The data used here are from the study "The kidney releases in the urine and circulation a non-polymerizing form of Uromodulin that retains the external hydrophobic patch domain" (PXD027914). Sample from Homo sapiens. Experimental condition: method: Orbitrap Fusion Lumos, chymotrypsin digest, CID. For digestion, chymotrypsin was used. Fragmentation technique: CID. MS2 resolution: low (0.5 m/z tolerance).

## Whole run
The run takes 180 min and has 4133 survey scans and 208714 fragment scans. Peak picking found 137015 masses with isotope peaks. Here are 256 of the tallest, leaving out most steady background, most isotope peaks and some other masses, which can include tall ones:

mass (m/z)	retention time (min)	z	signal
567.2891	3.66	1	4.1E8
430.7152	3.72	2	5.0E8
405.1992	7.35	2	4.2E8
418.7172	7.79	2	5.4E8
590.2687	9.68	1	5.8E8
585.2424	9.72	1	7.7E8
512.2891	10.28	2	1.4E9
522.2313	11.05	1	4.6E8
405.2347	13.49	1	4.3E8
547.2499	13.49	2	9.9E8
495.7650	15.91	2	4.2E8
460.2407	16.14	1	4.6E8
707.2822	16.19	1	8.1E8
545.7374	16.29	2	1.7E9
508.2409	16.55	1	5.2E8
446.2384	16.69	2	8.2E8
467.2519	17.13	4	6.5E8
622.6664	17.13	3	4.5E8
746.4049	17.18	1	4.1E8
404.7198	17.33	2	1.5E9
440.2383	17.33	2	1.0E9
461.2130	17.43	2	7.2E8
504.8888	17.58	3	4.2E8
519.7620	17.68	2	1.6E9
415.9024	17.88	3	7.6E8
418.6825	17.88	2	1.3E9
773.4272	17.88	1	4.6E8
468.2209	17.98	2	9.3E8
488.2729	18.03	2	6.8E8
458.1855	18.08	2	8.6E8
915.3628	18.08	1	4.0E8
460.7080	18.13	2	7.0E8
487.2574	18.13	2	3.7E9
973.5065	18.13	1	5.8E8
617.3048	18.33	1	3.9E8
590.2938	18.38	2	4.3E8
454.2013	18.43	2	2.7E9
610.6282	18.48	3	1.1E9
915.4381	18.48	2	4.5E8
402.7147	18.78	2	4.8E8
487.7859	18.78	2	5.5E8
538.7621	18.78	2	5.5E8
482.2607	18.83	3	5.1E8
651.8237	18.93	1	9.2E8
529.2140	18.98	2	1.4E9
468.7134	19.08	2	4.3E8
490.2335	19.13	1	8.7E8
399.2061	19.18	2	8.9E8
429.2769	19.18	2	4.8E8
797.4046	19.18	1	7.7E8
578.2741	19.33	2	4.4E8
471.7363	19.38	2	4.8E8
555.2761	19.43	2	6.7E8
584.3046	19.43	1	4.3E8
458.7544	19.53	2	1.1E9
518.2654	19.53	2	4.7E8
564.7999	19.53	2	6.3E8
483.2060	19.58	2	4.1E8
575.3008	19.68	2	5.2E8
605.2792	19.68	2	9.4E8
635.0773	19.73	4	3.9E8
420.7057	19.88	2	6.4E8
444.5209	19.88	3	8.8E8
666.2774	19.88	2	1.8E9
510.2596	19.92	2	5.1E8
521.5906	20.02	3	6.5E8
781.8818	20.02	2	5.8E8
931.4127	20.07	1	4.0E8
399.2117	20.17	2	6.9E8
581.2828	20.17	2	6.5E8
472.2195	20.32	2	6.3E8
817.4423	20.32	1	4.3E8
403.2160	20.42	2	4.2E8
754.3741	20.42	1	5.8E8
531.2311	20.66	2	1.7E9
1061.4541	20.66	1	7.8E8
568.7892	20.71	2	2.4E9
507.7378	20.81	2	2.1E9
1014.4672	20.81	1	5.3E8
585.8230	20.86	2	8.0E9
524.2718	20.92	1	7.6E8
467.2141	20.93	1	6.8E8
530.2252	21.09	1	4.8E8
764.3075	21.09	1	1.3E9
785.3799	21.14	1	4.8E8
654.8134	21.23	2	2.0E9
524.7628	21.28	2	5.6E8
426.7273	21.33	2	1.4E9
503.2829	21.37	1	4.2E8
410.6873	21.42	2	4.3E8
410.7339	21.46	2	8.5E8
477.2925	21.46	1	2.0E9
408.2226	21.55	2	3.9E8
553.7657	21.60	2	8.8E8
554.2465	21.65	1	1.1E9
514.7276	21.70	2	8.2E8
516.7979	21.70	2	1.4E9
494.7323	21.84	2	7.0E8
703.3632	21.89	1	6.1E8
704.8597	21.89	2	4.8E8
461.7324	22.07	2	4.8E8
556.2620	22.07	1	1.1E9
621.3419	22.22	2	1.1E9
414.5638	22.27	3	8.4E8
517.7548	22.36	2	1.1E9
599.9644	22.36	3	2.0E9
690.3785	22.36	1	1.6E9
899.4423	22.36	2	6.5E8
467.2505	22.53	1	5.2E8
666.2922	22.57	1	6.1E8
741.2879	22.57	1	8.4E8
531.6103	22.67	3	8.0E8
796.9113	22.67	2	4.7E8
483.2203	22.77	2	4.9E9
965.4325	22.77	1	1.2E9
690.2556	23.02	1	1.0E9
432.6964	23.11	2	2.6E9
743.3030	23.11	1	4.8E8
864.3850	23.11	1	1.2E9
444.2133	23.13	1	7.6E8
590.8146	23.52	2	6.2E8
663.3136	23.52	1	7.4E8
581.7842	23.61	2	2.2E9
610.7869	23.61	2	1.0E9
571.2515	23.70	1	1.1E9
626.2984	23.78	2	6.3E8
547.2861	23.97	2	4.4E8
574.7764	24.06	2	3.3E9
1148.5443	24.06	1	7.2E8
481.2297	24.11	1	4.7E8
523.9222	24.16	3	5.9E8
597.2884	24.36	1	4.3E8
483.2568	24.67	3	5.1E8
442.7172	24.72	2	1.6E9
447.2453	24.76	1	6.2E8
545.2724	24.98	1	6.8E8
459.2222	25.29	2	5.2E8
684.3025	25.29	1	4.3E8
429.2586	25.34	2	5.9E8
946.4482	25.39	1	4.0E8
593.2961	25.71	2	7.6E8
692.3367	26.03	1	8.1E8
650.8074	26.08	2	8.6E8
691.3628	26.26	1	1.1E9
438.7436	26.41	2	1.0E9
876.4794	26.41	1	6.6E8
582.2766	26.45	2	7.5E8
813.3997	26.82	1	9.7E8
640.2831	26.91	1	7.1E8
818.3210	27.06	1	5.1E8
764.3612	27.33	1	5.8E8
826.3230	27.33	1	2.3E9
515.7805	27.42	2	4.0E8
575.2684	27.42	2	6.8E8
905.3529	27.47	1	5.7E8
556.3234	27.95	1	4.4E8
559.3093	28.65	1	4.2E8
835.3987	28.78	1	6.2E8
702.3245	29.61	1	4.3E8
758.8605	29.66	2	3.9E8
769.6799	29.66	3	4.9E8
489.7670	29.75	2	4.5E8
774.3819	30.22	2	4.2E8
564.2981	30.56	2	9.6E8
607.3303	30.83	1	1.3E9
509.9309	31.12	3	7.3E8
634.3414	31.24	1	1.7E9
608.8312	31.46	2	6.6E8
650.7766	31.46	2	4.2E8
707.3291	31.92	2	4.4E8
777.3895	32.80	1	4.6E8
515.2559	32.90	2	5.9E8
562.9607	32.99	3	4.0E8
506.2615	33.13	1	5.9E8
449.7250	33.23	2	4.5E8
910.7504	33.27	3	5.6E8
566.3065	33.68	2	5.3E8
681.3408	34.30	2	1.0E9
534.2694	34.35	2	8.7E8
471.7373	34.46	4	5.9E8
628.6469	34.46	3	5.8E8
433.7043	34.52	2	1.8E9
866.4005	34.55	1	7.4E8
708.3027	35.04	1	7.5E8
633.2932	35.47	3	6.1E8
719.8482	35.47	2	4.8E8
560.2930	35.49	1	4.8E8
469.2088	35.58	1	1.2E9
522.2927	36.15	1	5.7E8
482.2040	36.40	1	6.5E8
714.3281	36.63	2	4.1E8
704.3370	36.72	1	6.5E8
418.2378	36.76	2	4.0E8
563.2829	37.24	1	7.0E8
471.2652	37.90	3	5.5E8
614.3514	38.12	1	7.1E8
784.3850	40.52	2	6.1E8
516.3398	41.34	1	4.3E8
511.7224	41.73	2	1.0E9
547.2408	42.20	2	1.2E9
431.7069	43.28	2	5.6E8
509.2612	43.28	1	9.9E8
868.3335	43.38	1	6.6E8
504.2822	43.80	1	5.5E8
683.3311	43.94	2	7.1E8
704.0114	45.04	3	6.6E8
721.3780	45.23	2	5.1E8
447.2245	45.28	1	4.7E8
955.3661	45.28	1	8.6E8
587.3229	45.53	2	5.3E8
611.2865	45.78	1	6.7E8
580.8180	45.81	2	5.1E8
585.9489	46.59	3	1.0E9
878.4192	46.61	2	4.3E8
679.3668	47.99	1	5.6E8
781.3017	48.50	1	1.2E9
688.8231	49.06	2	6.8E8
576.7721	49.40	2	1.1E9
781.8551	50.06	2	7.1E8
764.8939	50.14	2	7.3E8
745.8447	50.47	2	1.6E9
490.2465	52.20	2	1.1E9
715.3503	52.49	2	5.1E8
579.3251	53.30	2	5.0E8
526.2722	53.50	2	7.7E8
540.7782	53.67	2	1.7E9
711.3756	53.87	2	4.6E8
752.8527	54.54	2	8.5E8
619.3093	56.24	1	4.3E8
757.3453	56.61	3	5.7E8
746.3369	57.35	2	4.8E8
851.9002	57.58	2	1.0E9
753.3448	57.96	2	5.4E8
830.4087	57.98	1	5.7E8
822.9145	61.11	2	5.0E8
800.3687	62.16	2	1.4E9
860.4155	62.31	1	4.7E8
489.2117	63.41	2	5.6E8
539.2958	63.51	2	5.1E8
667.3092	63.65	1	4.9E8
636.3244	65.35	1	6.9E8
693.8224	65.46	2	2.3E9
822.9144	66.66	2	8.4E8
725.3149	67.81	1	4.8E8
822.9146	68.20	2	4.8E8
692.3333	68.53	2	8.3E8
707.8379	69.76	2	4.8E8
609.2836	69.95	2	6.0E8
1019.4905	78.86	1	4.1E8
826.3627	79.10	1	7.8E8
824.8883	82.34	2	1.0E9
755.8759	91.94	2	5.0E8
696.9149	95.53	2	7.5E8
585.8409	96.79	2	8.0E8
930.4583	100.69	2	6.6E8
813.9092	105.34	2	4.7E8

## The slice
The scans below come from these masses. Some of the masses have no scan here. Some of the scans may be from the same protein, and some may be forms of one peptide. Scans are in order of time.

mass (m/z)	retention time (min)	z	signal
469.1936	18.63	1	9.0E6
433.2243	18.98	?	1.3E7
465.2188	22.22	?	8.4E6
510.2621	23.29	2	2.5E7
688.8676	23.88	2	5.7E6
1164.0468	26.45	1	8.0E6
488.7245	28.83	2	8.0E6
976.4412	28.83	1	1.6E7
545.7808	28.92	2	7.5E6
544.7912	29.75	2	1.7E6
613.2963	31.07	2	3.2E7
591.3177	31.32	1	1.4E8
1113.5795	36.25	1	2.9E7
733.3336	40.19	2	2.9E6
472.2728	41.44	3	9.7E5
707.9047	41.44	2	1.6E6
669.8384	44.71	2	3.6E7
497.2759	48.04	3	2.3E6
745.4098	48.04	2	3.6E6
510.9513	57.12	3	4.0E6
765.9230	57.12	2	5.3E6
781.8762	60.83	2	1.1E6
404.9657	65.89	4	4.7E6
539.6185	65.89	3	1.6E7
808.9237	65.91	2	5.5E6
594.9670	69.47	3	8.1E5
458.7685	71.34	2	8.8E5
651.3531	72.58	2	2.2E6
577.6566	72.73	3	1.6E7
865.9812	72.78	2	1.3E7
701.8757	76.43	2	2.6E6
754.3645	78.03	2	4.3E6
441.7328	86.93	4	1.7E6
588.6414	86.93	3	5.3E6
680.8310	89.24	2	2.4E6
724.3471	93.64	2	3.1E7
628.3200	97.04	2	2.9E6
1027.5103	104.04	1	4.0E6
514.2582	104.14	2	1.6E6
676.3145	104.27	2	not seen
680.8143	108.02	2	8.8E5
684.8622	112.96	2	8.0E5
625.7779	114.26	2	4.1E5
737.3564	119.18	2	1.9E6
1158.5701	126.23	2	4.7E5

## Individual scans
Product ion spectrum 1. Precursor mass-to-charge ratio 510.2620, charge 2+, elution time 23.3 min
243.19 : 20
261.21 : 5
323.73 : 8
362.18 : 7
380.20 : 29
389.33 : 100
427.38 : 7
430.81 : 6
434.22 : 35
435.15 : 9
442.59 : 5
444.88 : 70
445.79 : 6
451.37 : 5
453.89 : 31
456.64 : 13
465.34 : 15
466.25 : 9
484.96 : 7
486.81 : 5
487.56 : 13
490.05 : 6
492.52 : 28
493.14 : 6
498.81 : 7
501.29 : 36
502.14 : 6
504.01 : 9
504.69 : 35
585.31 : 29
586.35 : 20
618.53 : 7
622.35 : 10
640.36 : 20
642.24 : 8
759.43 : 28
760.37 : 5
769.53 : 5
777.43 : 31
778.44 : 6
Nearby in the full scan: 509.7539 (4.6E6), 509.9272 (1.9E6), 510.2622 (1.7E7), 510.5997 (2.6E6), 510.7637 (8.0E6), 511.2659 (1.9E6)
Potential peptides:
- IEHELHEL | very high, 99%
Matched peaks:
243.19,b2
261.21,y2
362.18,b3-18
380.20,b3
389.33,y6^2
444.88,b7^2 or y7-18^2
453.89,y7^2
501.29,prec-18^2
622.35,b5
640.36,y5
759.43,b6
760.37,b6 iso1
777.43,y6
778.44,y6 iso1

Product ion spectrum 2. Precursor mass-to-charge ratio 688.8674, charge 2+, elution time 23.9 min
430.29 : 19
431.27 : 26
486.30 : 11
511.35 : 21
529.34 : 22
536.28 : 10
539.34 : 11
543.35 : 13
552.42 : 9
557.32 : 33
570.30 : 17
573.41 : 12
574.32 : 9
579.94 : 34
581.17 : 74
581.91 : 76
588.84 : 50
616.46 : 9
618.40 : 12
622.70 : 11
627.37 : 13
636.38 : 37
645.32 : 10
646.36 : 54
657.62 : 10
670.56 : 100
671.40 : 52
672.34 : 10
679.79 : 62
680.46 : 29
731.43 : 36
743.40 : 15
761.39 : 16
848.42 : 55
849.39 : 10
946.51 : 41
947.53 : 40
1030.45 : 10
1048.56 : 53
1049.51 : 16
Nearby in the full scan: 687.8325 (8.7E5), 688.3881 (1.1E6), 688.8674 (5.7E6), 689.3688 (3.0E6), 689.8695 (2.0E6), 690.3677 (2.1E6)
Potential peptides:
- SLKTVSDSKPDLS | very high, 99%
Matched peaks:
430.29,b4
431.27,y4
511.35,b5-18
529.34,b5
579.94,b11^2 or y11-18^2
588.84,y11^2
616.46,b6
636.38,b12^2 or y12-18^2
645.32,y12^2
646.36,y6
679.79,prec-18^2
731.43,b7
743.40,y7-18
761.39,y7
848.42,y8
849.39,y8 iso1
946.51,b9
947.53,y9
1048.56,y10
1049.51,y10 iso1

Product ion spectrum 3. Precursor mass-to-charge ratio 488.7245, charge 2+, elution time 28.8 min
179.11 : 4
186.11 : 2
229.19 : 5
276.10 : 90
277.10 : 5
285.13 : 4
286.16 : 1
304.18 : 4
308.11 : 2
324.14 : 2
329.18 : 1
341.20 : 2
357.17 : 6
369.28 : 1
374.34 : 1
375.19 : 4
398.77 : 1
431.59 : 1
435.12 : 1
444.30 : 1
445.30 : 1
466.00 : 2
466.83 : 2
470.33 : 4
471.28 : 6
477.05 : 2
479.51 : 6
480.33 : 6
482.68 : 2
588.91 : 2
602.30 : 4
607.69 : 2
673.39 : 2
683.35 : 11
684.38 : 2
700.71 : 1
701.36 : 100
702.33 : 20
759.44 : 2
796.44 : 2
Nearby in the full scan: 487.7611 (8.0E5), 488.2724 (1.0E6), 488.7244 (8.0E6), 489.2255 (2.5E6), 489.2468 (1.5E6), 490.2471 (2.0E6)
Potential peptides:
- VGATDSAVPC(+57.02) | very high, 99%
Matched peaks:
179.11,y1
276.10,y2
357.17,y3-18
375.19,y3
602.30,b7
683.35,b8-18
701.36,b8
702.33,b8 iso1

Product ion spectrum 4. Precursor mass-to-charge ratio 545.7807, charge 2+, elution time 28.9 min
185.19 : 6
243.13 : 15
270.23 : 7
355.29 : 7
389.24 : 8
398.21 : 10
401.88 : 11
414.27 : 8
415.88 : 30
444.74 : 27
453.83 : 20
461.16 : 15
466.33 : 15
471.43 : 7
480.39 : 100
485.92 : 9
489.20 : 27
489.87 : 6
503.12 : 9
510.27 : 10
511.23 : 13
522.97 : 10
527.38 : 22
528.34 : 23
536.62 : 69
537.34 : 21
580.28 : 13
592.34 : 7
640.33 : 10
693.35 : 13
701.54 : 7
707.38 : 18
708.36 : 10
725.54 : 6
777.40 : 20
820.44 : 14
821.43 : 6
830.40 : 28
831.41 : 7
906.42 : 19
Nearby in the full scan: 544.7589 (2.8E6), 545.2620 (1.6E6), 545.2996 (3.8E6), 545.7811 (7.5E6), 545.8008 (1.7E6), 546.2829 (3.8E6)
Relative to scan 1, this peptide measures about 71.04 Da heavier. Shared peaks include that scan's y5, y6, y6^2 and y7^2. Moved by the same mass: scan 1's b5 to 693.35 (b6 here), b6 to 830.40 (b7 here).
Potential peptides:
- AIEHELHEL | very high, 99%
Matched peaks:
185.19,b2
243.13,y2-18
389.24,y6^2
398.21,y3
415.88,b7^2
444.74,y7-18^2
453.83,y7^2
480.39,b8^2
510.27,y8^2
511.23,y4
536.62,prec-18^2
580.28,b5
640.33,y5
693.35,b6
777.40,y6
830.40,b7
831.41,b7 iso1
906.42,y7

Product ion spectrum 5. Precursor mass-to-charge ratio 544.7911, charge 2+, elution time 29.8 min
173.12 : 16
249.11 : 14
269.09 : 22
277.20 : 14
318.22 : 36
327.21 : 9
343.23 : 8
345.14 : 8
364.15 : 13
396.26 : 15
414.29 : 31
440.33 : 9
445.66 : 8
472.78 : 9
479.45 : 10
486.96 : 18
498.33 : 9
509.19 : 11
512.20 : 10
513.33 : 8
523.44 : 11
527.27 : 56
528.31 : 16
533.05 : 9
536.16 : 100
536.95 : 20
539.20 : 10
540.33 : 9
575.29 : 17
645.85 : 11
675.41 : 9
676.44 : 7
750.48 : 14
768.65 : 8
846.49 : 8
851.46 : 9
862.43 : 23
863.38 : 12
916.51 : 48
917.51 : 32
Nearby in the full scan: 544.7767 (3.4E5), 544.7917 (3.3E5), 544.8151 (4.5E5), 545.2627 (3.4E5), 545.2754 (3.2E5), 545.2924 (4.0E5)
Potential peptides:
- LIERYPGSPG | high, 85%
Matched peaks:
173.12,y2
396.26,y5-18
414.29,y5
479.45,y9-18^2
512.20,b4
536.16,prec-18^2
675.41,b5
862.43,y8
863.38,y8 iso1
916.51,b8
917.51,b8 iso1

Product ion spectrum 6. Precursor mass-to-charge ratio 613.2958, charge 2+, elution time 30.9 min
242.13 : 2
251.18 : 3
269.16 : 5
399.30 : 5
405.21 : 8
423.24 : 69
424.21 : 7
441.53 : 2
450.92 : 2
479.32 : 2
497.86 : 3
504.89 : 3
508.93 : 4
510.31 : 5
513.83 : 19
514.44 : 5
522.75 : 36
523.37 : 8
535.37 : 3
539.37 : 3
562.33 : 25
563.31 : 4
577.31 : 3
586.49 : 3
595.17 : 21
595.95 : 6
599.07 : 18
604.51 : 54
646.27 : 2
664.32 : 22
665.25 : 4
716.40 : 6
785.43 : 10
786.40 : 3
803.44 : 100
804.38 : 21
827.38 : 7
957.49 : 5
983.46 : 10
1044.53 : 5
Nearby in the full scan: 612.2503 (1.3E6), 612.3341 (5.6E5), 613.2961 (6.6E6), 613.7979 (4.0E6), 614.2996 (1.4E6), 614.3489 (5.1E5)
Potential peptides:
- IERYPGSPGSY | very high, 99%
Matched peaks:
251.18,y2-18
269.16,y2
399.30,b3
405.21,y4-18
423.24,y4
424.21,y4 iso1
510.31,y5
513.83,b10-18^2
522.75,b10^2
562.33,b4
563.31,b4 iso1
604.51,prec-18^2
646.27,y7-18
664.32,y7
665.25,y7 iso1
716.40,b6
785.43,b7-18
803.44,b7
804.38,b7 iso1
827.38,y8
957.49,b9
983.46,y9
1044.53,b10

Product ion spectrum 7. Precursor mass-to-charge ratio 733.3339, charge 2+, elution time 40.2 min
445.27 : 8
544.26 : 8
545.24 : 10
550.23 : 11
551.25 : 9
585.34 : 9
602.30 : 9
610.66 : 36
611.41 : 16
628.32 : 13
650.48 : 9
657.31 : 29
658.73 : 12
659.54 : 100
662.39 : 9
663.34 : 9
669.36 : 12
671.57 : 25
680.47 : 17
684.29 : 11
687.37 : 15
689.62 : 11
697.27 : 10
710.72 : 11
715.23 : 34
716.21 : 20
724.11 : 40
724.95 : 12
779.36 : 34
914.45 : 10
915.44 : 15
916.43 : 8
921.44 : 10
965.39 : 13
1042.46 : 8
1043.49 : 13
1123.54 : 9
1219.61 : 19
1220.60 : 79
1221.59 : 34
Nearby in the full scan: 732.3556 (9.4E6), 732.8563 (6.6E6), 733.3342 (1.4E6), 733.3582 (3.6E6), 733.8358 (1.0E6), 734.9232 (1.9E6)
Potential peptides:
- SPSASAWPEEKNY | very high, 99%
Matched peaks:
669.36,b7-18
687.37,b7
724.11,prec-18^2
779.36,y6
965.39,y7
1042.46,b10
1123.54,y9

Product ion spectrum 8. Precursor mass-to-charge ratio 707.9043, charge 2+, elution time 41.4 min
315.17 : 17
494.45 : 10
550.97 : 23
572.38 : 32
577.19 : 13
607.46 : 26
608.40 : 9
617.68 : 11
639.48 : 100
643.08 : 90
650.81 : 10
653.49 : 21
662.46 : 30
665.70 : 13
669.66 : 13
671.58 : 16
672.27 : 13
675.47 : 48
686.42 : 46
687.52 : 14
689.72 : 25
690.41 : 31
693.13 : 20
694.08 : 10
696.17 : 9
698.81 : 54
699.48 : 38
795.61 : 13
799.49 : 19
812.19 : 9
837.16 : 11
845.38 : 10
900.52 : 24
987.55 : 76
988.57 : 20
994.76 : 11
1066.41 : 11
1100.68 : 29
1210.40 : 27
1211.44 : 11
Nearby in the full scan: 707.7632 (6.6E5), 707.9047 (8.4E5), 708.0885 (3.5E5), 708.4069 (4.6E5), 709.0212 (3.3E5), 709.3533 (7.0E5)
Potential peptides:
- SNIISTLNPTAKR | very high, 99%
Matched peaks:
315.17,b3
494.45,y9^2
550.97,y10^2
572.38,y5
607.46,y11^2
686.42,y6
687.52,y6 iso1
698.81,prec-18^2
799.49,y7
900.52,y8
987.55,y9
988.57,y9 iso1
1100.68,y10

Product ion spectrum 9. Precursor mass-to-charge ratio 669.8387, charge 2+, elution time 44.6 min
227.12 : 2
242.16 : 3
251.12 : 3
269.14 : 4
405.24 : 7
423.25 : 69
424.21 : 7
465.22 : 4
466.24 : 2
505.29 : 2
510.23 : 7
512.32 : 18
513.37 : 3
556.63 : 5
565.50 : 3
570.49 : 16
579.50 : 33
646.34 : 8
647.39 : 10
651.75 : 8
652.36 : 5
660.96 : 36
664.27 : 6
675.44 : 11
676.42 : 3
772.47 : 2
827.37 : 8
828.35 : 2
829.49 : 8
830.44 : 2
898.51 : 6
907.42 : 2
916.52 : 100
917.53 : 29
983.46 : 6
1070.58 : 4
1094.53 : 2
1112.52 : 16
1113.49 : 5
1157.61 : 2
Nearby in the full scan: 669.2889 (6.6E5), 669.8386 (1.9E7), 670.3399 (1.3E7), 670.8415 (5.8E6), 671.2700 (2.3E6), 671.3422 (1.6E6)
Against scan 6, the neutral mass is about 113.09 Da heavier. Recurring here: scan 6's y2, y4, y5, y7, y8 and y9. Moved by the same mass: scan 6's b3 to 512.32 (b4 here), b4 to 675.44 (b5 here), b6 to 829.49 (b7 here), b7 to 916.52 (b8 here), b9 to 1070.58 (b10 here).
Potential peptides:
- LIERYPGSPGSY | very high, 99%
Matched peaks:
227.12,b2
251.12,y2-18
269.14,y2
405.24,y4-18
423.25,y4
424.21,y4 iso1
510.23,y5
512.32,b4
513.37,b4 iso1
570.49,b11-18^2
579.50,b11^2
646.34,y7-18
647.39,a5
660.96,prec-18^2
664.27,y7
675.44,b5
676.42,b5 iso1
772.47,b6
827.37,y8
828.35,y8 iso1
829.49,b7
830.44,b7 iso1
898.51,b8-18
916.52,b8
917.53,b8 iso1
983.46,y9
1070.58,b10
1094.53,y10-18
1112.52,y10
1113.49,y10 iso1
1157.61,b11

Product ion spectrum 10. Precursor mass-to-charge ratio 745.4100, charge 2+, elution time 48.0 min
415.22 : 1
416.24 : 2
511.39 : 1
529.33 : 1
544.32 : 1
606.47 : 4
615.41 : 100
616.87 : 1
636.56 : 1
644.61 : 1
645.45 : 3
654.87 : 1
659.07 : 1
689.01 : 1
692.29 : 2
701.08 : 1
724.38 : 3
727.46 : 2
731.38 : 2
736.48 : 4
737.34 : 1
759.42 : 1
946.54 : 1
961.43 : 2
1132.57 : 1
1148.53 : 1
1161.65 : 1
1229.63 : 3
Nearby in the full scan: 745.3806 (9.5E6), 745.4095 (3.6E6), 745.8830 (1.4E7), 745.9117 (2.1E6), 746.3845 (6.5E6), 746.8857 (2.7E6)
Against scan 2, this peptide measures about 113.09 Da heavier. The peaks in common include scan 2's b7 and b9. Shifted by that mass, divided by the ion's charge: scan 2's y4 to 544.32 (y5 here), y8 to 961.43 (y9 here), y11^2 to 645.45 (y12^2 here).
Potential peptides:
- SLKTVSDSKPDLSL | high, 90%
Matched peaks:
544.32,y5
645.45,y12^2
731.38,b7
736.48,prec-18^2
946.54,b9
961.43,y9

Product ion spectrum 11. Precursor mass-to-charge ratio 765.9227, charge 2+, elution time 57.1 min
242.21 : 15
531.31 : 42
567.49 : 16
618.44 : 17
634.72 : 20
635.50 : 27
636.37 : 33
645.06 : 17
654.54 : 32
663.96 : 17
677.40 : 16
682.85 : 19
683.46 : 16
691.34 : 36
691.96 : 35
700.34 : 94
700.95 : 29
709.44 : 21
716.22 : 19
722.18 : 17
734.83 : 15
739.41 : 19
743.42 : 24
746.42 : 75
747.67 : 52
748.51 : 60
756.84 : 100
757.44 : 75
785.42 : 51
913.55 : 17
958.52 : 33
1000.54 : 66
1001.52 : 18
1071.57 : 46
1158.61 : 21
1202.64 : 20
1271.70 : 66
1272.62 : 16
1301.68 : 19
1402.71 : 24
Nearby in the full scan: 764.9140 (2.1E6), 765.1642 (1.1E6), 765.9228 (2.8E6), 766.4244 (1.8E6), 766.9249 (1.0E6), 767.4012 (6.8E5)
Potential peptides:
- KTVSDSKPDLSLQL | very high, 99%
Matched peaks:
242.21,y2-18
531.31,b5
618.44,b6
636.37,b12^2
700.34,b13^2
746.42,b7
756.84,prec-18^2
785.42,y7
913.55,y8
958.52,b9
1000.54,y9
1001.52,y9 iso1
1071.57,b10
1158.61,b11
1202.64,y11
1271.70,b12
1272.62,b12 iso1
1301.68,y12
1402.71,y13

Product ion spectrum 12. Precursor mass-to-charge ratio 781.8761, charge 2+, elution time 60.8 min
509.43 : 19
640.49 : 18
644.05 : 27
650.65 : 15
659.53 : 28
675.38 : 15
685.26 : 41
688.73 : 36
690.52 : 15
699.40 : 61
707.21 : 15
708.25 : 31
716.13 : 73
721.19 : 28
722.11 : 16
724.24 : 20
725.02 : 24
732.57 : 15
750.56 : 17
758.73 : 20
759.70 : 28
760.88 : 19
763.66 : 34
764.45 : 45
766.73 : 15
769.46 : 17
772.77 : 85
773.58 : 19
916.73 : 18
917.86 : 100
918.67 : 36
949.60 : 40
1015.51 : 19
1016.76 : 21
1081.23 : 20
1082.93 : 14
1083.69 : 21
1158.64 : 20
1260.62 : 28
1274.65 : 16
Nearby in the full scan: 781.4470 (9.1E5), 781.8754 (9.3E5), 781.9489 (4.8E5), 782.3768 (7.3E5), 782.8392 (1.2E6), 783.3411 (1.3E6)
Potential peptides:
- TLEEAIRSDTSGHF | low, 50%
Matched peaks:
699.40,b13^2
772.77,prec-18^2
1015.51,b9
1260.62,b12

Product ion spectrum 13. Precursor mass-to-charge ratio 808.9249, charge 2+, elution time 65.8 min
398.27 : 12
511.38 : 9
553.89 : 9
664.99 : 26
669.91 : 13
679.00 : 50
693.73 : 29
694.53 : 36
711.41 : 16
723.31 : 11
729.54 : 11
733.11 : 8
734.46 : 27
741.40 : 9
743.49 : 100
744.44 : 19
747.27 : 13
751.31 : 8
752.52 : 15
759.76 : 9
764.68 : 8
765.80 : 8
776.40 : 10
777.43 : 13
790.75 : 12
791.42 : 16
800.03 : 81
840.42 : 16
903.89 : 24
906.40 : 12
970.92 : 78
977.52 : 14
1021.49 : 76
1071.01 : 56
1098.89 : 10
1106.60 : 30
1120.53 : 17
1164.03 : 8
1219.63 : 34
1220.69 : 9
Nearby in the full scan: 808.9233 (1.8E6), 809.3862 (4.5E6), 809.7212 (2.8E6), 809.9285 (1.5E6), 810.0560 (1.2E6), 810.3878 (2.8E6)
Against scan 4, this peptide measures about 526.29 Da heavier. Recurring here: that scan's y3, y4, y6 and y7. Moved by the same mass, divided by the ion's charge: that scan's b2 to 711.41 (b6 here), b5 to 1106.60 (b9 here), b6 to 1219.63 (b10 here), b7^2 to 679.00 (b11^2 here), b8^2 to 743.49 (b12^2 here).
Potential peptides:
- ERLQAIEHELHEL | very high, 99%
Matched peaks:
398.27,y3
511.38,y4
553.89,b9^2
679.00,b11^2
711.41,b6
743.49,b12^2
777.43,y6
800.03,prec-18^2
840.42,b7
906.40,y7
977.52,b8
1106.60,b9
1219.63,b10
1220.69,b10 iso1

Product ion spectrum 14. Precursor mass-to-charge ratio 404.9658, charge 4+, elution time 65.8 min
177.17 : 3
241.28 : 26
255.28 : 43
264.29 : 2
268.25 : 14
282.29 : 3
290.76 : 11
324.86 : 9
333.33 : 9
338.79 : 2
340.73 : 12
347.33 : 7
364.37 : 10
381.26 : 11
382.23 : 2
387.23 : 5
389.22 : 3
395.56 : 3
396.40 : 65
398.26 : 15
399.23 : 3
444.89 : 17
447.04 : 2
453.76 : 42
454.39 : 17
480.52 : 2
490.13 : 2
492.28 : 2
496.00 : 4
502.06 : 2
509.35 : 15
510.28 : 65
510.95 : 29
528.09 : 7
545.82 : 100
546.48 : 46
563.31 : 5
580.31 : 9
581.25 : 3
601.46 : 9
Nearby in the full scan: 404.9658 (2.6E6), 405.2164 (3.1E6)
Against scan 4, this peptide measures about 526.29 Da heavier. Recurring here: scan 4's y3, y6^2, y7^2 and y8^2.
Potential peptides:
- ERLQAIEHELHEL | very high, 99%
Matched peaks:
268.25,b2-18
340.73,y8^3
364.37,y9^3
381.26,b3-18
389.22,y6^2
398.26,y3
444.89,y11^3 or y7-18^2
453.76,y7^2
509.35,b4-18
510.28,y8^2
545.82,y9^2
580.31,b5-18

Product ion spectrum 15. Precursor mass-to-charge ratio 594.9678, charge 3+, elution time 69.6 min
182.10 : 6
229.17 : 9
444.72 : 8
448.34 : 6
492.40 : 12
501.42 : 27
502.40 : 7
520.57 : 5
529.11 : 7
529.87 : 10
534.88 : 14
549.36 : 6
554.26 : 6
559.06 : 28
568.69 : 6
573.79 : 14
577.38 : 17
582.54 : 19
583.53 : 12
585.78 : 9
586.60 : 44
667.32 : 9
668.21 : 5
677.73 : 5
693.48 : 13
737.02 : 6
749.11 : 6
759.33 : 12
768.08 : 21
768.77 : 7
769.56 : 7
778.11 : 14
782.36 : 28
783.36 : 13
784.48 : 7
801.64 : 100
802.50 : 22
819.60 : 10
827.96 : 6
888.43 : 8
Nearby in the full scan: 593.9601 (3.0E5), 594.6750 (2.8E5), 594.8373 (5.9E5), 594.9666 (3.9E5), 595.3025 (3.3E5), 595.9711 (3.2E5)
Potential peptides:
- VSRSETDLLDIRSEY | very high, 99%
Matched peaks:
182.10,y1
444.72,b8^2
448.34,y7^2
492.40,b9-18^2
501.42,b9^2
534.88,b14^3
554.26,y4
559.06,b10^2 or b5
667.32,y5
693.48,b12^2
737.02,b13^2
782.36,y6
783.36,y6 iso1
801.64,b14^2
888.43,b8

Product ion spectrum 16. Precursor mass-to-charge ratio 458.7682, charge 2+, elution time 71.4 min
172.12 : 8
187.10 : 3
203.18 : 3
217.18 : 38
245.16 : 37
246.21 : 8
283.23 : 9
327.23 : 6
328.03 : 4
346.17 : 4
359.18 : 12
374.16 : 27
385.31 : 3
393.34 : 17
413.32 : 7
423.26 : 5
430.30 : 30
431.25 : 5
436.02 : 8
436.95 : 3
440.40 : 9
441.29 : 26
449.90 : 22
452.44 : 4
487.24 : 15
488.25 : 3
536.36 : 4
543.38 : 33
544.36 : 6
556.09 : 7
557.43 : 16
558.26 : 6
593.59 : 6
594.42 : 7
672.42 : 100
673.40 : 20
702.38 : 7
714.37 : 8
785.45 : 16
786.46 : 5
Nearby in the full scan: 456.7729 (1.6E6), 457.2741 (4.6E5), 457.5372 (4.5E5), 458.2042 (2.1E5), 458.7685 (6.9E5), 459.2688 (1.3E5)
Potential peptides:
- MLELARAL | very high, 99%
Matched peaks:
203.18,y2
217.18,a2
245.16,b2
346.17,a3
359.18,y3
374.16,b3
393.34,y7^2 or b7^2
413.32,y4-17
430.30,y4
431.25,y4 iso1
449.90,prec-18^2
487.24,b4
488.25,b4 iso1
543.38,y5
544.36,y5 iso1
558.26,b5
672.42,y6
673.40,y6 iso1
714.37,b6
785.45,y7 or b7

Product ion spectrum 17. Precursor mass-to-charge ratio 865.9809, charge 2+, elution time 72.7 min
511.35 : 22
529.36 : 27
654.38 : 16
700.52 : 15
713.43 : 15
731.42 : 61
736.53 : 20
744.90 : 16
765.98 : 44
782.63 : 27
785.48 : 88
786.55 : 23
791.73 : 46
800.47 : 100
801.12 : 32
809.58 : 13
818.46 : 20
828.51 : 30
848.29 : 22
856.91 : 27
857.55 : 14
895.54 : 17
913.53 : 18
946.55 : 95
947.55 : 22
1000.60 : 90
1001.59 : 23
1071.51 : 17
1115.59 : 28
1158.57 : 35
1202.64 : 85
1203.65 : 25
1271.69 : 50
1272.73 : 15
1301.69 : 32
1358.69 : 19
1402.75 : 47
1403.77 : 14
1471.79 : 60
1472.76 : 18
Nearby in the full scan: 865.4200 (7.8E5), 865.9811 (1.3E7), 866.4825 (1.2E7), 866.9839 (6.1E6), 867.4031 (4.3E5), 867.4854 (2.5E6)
Against scan 11, the neutral mass is about 200.12 Da heavier. Shared peaks include scan 11's y7, y8, y9, y11, y12 and y13. Shifted by that mass: that scan's b5 to 731.42 (b7 here), b6 to 818.46 (b8 here), b7 to 946.55 (b9 here), b9 to 1158.57 (b11 here), b10 to 1271.69 (b12 here).
Potential peptides:
- SLKTVSDSKPDLSLQL | very high, 99%
Matched peaks:
511.35,b5-18
529.36,b5
713.43,b7-18
731.42,b7
736.53,b14^2
765.98,y14^2
785.48,y7
786.55,y7 iso1
800.47,b8-18 or b15^2
818.46,b8
856.91,prec-18^2
895.54,y8-18
913.53,y8
946.55,b9
947.55,b9 iso1
1000.60,y9
1001.59,y9 iso1
1115.59,y10
1158.57,b11
1202.64,y11
1203.65,y11 iso1
1271.69,b12
1272.73,b12 iso1
1301.69,y12
1358.69,b13
1402.75,y13
1403.77,y13 iso1
1471.79,b14
1472.76,b14 iso1

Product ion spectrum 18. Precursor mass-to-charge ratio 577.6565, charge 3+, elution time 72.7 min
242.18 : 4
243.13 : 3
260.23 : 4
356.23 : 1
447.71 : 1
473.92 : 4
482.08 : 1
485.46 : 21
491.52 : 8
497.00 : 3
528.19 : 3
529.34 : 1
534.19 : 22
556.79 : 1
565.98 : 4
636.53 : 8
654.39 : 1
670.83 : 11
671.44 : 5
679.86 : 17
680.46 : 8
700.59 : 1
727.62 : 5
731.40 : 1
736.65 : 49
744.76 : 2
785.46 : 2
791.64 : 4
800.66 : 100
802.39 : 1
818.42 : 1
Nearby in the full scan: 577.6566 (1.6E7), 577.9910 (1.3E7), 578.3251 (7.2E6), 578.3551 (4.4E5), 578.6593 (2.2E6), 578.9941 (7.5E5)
Compared with scan 11, this peptide measures about 200.12 Da heavier. Shifted by that mass, divided by the ion's charge: scan 11's b6 to 818.42 (b8 here), b12^2 to 736.65 (b14^2 here), b13^2 to 800.66 (b15^2 here).
Potential peptides:
- SLKTVSDSKPDLSLQL | very high, 99%
Matched peaks:
242.18,y2-18
260.23,y2
473.92,b9^2
485.46,b14-18^3
491.52,b14^3
534.19,b15^3
636.53,b12^2
670.83,b13-18^2
679.86,b13^2
727.62,b14-18^2
736.65,b14^2
791.64,b15-18^2
800.66,b15^2
818.42,b8

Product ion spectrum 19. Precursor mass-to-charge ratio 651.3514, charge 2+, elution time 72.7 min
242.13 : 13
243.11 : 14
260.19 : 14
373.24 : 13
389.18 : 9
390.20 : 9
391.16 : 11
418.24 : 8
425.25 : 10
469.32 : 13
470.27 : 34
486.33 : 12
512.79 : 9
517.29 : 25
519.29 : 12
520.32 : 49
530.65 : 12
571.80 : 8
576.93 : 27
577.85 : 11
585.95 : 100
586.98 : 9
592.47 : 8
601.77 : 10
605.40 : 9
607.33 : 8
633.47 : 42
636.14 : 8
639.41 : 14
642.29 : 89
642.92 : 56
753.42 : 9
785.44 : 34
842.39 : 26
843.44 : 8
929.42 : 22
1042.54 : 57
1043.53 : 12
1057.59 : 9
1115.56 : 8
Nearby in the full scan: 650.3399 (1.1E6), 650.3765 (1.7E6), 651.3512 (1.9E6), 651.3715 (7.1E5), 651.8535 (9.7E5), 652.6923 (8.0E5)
Relative to scan 11, this peptide measures about 229.14 Da lighter. Recurring here: that scan's y7. Moved by the same mass: scan 11's b6 to 389.18 (b4 here), b7 to 517.29 (b5 here), b10 to 842.39 (b8 here), b11 to 929.42 (b9 here), b12 to 1042.54 (b10 here).
Potential peptides:
- VSDSKPDLSLQL | very high, 99%
Matched peaks:
242.13,y2-18
243.11,y2-17
260.19,y2
373.24,y3
389.18,b4
517.29,b5
585.95,b11^2
601.77,y11^2
642.29,prec-18^2
785.44,y7
842.39,b8
843.44,b8 iso1
929.42,b9
1042.54,b10
1043.53,b10 iso1
1115.56,y10

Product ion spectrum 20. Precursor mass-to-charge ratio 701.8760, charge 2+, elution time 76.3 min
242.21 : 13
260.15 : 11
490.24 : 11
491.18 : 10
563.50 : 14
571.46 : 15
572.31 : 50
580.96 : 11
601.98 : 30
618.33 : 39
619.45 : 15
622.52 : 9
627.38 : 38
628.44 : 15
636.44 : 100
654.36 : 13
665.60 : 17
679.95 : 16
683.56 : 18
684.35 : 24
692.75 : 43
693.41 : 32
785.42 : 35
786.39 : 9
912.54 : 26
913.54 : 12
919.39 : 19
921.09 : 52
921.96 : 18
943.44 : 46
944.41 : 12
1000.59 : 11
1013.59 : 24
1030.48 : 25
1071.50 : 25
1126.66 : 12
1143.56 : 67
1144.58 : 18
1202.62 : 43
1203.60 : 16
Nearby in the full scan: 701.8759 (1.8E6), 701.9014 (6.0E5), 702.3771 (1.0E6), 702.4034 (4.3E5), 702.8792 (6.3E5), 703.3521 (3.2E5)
Compared with scan 19, this peptide measures about 101.05 Da heavier. The peaks in common include that scan's y7 and y11^2. Moved by the same mass: that scan's b4 to 490.24 (b5 here), b5 to 618.33 (b6 here), b8 to 943.44 (b9 here), b9 to 1030.48 (b10 here), b10 to 1143.56 (b11 here).
Potential peptides:
- TVSDSKPDLSLQL | very high, 99%
Matched peaks:
242.21,y2-18
260.15,y2 or a3
490.24,b5
572.31,b11^2
601.98,y11^2
618.33,b6
619.45,b6 iso1
636.44,b12^2
692.75,prec-18^2
785.42,y7
786.39,y7 iso1
913.54,y8
943.44,b9
944.41,b9 iso1
1000.59,y9
1030.48,b10
1143.56,b11
1144.58,b11 iso1
1202.62,y11
1203.60,y11 iso1

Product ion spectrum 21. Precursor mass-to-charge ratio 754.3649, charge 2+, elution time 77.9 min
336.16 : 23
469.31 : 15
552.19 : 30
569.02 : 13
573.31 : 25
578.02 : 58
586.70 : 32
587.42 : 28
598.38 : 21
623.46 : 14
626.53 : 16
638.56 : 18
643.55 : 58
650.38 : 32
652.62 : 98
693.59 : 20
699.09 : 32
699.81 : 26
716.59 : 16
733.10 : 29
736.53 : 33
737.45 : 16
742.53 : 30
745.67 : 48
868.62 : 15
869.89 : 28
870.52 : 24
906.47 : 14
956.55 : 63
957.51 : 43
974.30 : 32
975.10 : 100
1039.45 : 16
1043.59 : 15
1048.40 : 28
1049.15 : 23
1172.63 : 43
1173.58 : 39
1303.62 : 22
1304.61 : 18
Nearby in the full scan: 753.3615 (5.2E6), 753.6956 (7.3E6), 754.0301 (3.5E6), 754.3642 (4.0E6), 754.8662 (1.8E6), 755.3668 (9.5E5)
Potential peptides:
- RQIAEGTSISEMW | very high, 99%
Matched peaks:
336.16,y2
469.31,b4
552.19,y4
598.38,b5
652.62,b12^2
745.67,prec-18^2
956.55,b9
957.51,b9 iso1
1039.45,y9
1043.59,b10
1172.63,b11
1173.58,b11 iso1
1303.62,b12
1304.61,b12 iso1

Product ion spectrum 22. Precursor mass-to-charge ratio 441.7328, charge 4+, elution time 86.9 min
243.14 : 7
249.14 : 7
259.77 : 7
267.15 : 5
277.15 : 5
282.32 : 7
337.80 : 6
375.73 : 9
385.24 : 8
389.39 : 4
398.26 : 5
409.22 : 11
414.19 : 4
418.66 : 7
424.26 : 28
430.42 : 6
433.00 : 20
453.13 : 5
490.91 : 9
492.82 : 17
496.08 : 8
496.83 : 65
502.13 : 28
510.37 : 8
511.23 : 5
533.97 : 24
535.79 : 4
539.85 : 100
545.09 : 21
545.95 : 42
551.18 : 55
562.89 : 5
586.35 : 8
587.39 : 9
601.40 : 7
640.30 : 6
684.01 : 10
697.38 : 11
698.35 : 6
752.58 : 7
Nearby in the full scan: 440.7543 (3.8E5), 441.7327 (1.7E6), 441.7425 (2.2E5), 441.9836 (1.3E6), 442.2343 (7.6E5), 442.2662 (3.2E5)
Relative to scan 14, the neutral mass is about 147.07 Da heavier. The peaks in common include scan 14's y3, y8^2 and y9^2.
Potential peptides:
- FERLQAIEHELHEL | very high, 99%
Matched peaks:
243.14,y2-18
249.14,a2
277.15,b2
337.80,b5^2
375.73,b9^3
398.26,y3
433.00,b3
496.83,y12^3
502.13,b12^3
510.37,y8^2
539.85,y13^3
545.09,b13^3
545.95,y9^2
562.89,b9^2
640.30,y5
684.01,b11^2
752.58,b12^2

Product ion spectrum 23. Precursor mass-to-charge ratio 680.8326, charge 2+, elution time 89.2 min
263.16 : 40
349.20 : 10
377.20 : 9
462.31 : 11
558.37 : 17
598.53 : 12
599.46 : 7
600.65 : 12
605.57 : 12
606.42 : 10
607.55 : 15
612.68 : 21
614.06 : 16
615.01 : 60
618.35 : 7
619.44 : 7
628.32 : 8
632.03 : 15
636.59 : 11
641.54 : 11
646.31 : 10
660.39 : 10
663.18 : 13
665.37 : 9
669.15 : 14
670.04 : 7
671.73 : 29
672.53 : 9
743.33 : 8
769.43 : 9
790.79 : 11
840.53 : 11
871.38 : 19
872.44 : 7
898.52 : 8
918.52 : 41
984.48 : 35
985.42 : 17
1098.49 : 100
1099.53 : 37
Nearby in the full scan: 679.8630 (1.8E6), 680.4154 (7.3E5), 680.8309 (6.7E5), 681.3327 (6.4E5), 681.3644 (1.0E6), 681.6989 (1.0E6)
Potential peptides:
- YGGVIQDDHIPF | very high, 99%
Matched peaks:
263.16,y2
349.20,a4
377.20,b4
462.31,a5
618.35,b6
628.32,y5
671.73,prec-18^2
743.33,y6
871.38,y7
872.44,y7 iso1
984.48,y8
1098.49,b10
1099.53,b10 iso1

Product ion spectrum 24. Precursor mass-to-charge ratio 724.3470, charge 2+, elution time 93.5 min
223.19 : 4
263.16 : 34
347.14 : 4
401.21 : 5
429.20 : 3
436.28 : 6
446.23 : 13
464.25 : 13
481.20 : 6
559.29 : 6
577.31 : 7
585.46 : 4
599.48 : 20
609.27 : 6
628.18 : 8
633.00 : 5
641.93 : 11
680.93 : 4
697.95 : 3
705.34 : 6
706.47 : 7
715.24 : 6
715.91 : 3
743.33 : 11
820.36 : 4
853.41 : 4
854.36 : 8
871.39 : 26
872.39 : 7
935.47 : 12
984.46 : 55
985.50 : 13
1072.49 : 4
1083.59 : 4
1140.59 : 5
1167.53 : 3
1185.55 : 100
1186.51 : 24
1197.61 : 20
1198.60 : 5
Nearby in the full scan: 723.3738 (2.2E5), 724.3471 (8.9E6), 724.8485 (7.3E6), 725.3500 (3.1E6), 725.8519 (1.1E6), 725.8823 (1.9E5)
Relative to scan 23, this peptide measures about 87.03 Da heavier. Recurring here: scan 23's y2, y5, y6, y7 and y8. Shifted by that mass: scan 23's b4 to 464.25 (b5 here), b6 to 705.34 (b7 here), b10 to 1185.55 (b11 here).
Potential peptides:
- SYGGVIQDDHIPF | very high, 99%
Matched peaks:
223.19,a2
263.16,y2
347.14,b4-18
446.23,b5-18
464.25,b5
559.29,b6-18
577.31,b6
599.48,y11^2
628.18,y5
641.93,b12^2
680.93,y12^2
705.34,b7
743.33,y6
820.36,b8
853.41,y7-18
854.36,y7-17
871.39,y7
872.39,y7 iso1
935.47,b9
984.46,y8
985.50,y8 iso1
1072.49,b10
1083.59,y9
1140.59,y10
1167.53,b11-18
1185.55,b11
1186.51,b11 iso1
1197.61,y11
1198.60,y11 iso1

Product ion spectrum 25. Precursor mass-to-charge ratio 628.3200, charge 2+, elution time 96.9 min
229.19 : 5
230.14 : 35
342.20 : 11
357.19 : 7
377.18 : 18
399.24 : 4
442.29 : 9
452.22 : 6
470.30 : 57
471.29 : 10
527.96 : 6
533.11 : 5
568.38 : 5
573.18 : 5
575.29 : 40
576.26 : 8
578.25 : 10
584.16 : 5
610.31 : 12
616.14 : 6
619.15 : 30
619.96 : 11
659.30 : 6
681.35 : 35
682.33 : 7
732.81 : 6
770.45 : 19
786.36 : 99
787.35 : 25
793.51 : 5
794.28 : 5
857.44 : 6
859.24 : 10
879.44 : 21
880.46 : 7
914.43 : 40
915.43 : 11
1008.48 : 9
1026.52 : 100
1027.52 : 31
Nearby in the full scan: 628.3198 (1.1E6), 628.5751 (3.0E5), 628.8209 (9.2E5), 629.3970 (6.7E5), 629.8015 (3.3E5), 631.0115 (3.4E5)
Potential peptides:
- DLIGAPNPTFPN | very high, 99%
Matched peaks:
229.19,b2
230.14,y2
342.20,b3
377.18,y3
399.24,b4
442.29,a5
452.22,b5-18
470.30,b5
471.29,b5 iso1
575.29,y5
576.26,y5 iso1
619.15,prec-18^2
681.35,b7
682.33,b7 iso1
786.36,y7
787.35,y7 iso1
857.44,y8
879.44,b9
880.46,b9 iso1
914.43,y9
915.43,y9 iso1
1008.48,b10-18
1026.52,b10
1027.52,y10

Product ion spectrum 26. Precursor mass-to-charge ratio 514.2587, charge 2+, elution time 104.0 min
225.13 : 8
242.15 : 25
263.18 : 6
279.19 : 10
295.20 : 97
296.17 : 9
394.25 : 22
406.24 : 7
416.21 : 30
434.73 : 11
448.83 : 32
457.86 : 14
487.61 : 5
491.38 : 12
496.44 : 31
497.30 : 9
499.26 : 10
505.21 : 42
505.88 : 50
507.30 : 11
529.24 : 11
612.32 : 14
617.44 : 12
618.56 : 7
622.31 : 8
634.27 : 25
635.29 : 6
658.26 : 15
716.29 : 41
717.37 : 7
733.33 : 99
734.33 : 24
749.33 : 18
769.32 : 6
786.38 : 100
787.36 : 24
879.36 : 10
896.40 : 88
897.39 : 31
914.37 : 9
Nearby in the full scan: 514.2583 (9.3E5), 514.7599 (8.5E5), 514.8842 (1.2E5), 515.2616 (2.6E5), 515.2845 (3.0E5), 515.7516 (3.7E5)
Potential peptides:
- AGNYDLVYL | high, 90%
Matched peaks:
225.13,b3-18
295.20,y2
394.25,y3
406.24,b4
505.21,prec-18^2
507.30,y4
622.31,y5
634.27,b6
635.29,b6 iso1
716.29,b7-17
717.37,b7-17 iso1
733.33,b7
734.33,b7 iso1
879.36,b8-17
896.40,b8
897.39,b8 iso1

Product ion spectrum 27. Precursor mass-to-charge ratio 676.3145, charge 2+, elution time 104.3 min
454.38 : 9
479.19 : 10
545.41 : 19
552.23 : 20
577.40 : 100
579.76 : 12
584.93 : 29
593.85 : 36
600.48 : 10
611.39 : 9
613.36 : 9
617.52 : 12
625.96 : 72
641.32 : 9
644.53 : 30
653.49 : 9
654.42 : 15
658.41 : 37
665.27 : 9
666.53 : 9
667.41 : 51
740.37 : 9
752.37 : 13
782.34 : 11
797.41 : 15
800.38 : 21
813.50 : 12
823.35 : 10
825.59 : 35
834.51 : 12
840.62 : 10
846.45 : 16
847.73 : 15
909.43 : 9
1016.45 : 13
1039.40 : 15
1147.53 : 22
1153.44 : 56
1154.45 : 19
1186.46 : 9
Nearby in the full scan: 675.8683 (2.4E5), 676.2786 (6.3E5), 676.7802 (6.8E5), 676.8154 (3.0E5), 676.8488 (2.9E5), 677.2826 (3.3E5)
Compared with scan 21, the neutral mass is about 156.10 Da lighter. Recurring here: that scan's y4 and y9. Shifted by that mass: that scan's b9 to 800.38 (b8 here), b11 to 1016.45 (b10 here), b12 to 1147.53 (b11 here).
Potential peptides:
- QIAEGTSISEMW | very high, 99%
Matched peaks:
552.23,y4
665.27,y5
667.41,prec-18^2
752.37,y6
782.34,b8-18
800.38,b8
1016.45,b10
1039.40,y9
1147.53,b11

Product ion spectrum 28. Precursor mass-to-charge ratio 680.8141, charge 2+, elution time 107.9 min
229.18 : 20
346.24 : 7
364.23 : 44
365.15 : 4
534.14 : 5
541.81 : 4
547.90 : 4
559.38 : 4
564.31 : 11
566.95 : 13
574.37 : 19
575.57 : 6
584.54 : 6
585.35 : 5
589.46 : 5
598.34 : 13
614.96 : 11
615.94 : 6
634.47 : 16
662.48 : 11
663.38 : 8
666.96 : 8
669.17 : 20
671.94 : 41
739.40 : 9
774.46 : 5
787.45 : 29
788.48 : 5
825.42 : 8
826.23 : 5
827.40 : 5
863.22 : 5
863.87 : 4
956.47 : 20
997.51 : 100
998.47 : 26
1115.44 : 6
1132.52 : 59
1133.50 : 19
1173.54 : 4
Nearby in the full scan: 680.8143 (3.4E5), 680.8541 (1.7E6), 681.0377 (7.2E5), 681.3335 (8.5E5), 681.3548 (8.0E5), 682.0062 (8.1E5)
Potential peptides:
- SEMWQNDLQPL | moderate, 80%
Matched peaks:
229.18,y2
534.14,b4
662.48,b5
671.94,prec-18^2
827.40,y7
1115.44,b9-17
1132.52,b9
1133.50,b9 iso1

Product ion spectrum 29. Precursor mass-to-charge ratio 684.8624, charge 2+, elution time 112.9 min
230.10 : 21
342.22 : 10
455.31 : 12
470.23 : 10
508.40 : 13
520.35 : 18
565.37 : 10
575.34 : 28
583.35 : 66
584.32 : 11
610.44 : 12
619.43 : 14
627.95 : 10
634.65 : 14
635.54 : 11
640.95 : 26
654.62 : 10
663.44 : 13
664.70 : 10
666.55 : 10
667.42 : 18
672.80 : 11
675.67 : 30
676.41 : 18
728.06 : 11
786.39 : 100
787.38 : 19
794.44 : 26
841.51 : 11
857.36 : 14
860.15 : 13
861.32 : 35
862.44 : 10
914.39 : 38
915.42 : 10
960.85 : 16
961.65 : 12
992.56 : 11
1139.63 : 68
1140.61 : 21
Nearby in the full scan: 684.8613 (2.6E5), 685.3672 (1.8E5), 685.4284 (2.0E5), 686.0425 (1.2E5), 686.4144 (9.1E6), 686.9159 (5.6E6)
Relative to scan 25, the neutral mass is about 113.08 Da heavier. Recurring here: scan 25's y2, y5, y7, y8 and y9. Moved by the same mass: scan 25's b2 to 342.22 (b3 here), b3 to 455.31 (b4 here), b5 to 583.35 (b6 here), b7 to 794.44 (b8 here), b9 to 992.56 (b10 here).
Potential peptides:
- LDLIGAPNPTFPN | very high, 99%
Matched peaks:
230.10,y2
342.22,b3
455.31,b4
565.37,b6-18
575.34,y5
583.35,b6
584.32,b6 iso1
675.67,prec-18^2
786.39,y7
787.38,y7 iso1
794.44,b8
857.36,y8
914.39,y9
915.42,y9 iso1
992.56,b10
1139.63,b11
1140.61,y11

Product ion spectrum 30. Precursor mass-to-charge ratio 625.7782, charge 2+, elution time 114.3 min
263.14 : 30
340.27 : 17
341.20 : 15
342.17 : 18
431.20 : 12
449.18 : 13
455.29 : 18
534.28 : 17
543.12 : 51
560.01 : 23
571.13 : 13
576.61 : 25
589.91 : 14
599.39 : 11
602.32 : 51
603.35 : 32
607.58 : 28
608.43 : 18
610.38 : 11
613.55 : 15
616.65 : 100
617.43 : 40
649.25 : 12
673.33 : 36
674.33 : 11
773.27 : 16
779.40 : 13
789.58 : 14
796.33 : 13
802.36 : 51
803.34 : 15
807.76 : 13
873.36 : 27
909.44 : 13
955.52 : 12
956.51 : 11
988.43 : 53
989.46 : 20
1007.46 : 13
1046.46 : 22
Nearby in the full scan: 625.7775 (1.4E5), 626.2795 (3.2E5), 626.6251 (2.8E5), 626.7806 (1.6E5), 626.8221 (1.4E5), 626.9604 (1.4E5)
Potential peptides:
- FDGEEAFLHW | very high, 99%
Matched peaks:
263.14,b2
342.17,y2
431.20,b4-18
449.18,b4
455.29,y3
602.32,y4
616.65,prec-18^2
649.25,b6
673.33,y5
674.33,y5 iso1
796.33,b7
802.36,y6
803.34,y6 iso1
909.44,b8
988.43,y8
989.46,y8 iso1
1046.46,b9

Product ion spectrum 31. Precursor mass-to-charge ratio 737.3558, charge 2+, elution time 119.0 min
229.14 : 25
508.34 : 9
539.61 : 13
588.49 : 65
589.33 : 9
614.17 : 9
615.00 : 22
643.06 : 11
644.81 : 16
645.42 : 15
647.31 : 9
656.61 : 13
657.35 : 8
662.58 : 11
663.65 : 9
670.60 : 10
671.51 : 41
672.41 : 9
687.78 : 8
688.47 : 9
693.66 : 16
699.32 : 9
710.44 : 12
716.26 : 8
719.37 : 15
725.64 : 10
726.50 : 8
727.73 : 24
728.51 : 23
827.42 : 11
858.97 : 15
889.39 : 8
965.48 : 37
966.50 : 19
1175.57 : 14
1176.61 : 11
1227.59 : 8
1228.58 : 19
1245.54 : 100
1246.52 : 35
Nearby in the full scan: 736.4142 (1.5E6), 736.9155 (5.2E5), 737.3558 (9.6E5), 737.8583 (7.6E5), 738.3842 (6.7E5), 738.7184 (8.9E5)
Potential peptides:
- ISEMWQNDLQPL | high, 90%
Matched peaks:
229.14,y2
647.31,b5
699.32,y6
827.42,y7
889.39,b7
1227.59,b10-18
1228.58,b10-17
1245.54,b10
1246.52,b10 iso1

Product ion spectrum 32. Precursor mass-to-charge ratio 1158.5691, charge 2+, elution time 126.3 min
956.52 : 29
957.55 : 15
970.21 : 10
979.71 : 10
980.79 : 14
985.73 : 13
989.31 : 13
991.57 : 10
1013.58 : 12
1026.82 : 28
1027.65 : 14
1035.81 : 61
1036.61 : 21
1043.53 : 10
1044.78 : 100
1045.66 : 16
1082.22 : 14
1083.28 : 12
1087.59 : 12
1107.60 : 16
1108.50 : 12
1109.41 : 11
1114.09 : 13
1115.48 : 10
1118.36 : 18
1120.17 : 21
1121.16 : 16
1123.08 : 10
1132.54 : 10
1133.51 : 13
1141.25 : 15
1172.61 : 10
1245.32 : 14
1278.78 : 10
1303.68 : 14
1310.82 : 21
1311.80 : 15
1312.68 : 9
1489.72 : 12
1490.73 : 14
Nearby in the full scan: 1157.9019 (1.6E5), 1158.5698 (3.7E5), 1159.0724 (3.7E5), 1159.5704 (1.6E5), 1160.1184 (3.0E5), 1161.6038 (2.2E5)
Against scan 21, the neutral mass is about 808.41 Da heavier. Recurring here: that scan's b9, b10, b11 and b12.
Potential peptides:
- RQIAEGTSISEMWQNDLQPL | high, 90%
Matched peaks:
956.52,b9
957.55,b9 iso1
1013.58,y8
1043.53,b10
1044.78,b18^2
1172.61,b11
1303.68,b12
1489.72,b13
1490.73,b13 iso1

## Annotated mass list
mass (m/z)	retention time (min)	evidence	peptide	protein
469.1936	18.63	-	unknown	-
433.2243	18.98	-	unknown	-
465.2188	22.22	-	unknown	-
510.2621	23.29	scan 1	IEHELHEL	QPCT
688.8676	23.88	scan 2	SLKTVSDSKPDLS	QPCT
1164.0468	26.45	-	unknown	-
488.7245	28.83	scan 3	VGATDSAVPC(+57.02)	QPCT (or a close relative)
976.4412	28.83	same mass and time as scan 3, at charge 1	VGATDSAVPC(+57.02)	QPCT (or a close relative)
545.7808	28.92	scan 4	AIEHELHEL	QPCT
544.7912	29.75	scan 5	LIERYPGSPG	QPCT
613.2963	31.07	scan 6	IERYPGSPGSY	QPCT
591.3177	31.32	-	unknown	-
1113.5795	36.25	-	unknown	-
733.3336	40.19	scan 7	SPSASAWPEEKNY	QPCT
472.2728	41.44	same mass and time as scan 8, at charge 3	SNIISTLNPTAKR	QPCT
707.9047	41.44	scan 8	SNIISTLNPTAKR	QPCT
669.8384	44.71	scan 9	LIERYPGSPGSY	QPCT
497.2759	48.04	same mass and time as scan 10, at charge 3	SLKTVSDSKPDLSL	QPCT
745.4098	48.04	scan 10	SLKTVSDSKPDLSL	QPCT
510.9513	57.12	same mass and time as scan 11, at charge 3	KTVSDSKPDLSLQL	QPCT
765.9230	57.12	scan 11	KTVSDSKPDLSLQL	QPCT
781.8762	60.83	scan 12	TLEEAIRSDTSGHF (only a guess)	ANXA11, if the peptide is right
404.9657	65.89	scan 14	ERLQAIEHELHEL	QPCT
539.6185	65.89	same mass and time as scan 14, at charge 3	ERLQAIEHELHEL	QPCT
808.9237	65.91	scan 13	ERLQAIEHELHEL	QPCT
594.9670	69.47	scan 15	VSRSETDLLDIRSEY	ANXA11
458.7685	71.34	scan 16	MLELARAL	QPCT
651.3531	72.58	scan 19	VSDSKPDLSLQL	QPCT
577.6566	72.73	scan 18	SLKTVSDSKPDLSLQL	QPCT
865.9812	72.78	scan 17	SLKTVSDSKPDLSLQL	QPCT
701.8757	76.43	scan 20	TVSDSKPDLSLQL	QPCT
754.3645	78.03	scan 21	RQIAEGTSISEMW	QPCT
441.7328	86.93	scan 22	FERLQAIEHELHEL	QPCT
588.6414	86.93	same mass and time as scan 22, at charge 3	FERLQAIEHELHEL	QPCT
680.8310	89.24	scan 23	YGGVIQDDHIPF	QPCT
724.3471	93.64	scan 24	SYGGVIQDDHIPF	QPCT
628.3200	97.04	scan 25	DLIGAPNPTFPN	QPCT
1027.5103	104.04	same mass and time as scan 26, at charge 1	AGNYDLVYL	-
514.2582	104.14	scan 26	AGNYDLVYL	-
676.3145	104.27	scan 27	QIAEGTSISEMW	QPCT
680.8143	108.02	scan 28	SEMWQNDLQPL (uncertain)	QPCT, if the peptide is right
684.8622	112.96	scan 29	LDLIGAPNPTFPN	QPCT
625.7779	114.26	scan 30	FDGEEAFLHW	QPCT
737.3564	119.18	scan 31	ISEMWQNDLQPL	QPCT
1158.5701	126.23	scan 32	RQIAEGTSISEMWQNDLQPL	QPCT

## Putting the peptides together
- Scans 1, 2, 3, 4, 5, 6, 7, 8, 9, 10, 11, 13, 14, 16, 17, 18, 19, 20, 21, 22, 23, 24, 25, 27, 29, 30, 31 and 32: 26 peptides of Glutaminyl-peptide cyclotransferase (QPCT, Q16769). These scans cover residues 30-42, 54-85, 121-133, 155-164, 167-174, 180-195, 198-207, 247-259, 268-281 and 298-310 of its 361 residues. 1 of the peptides could also come from a close relative. Scan 28 may belong here too.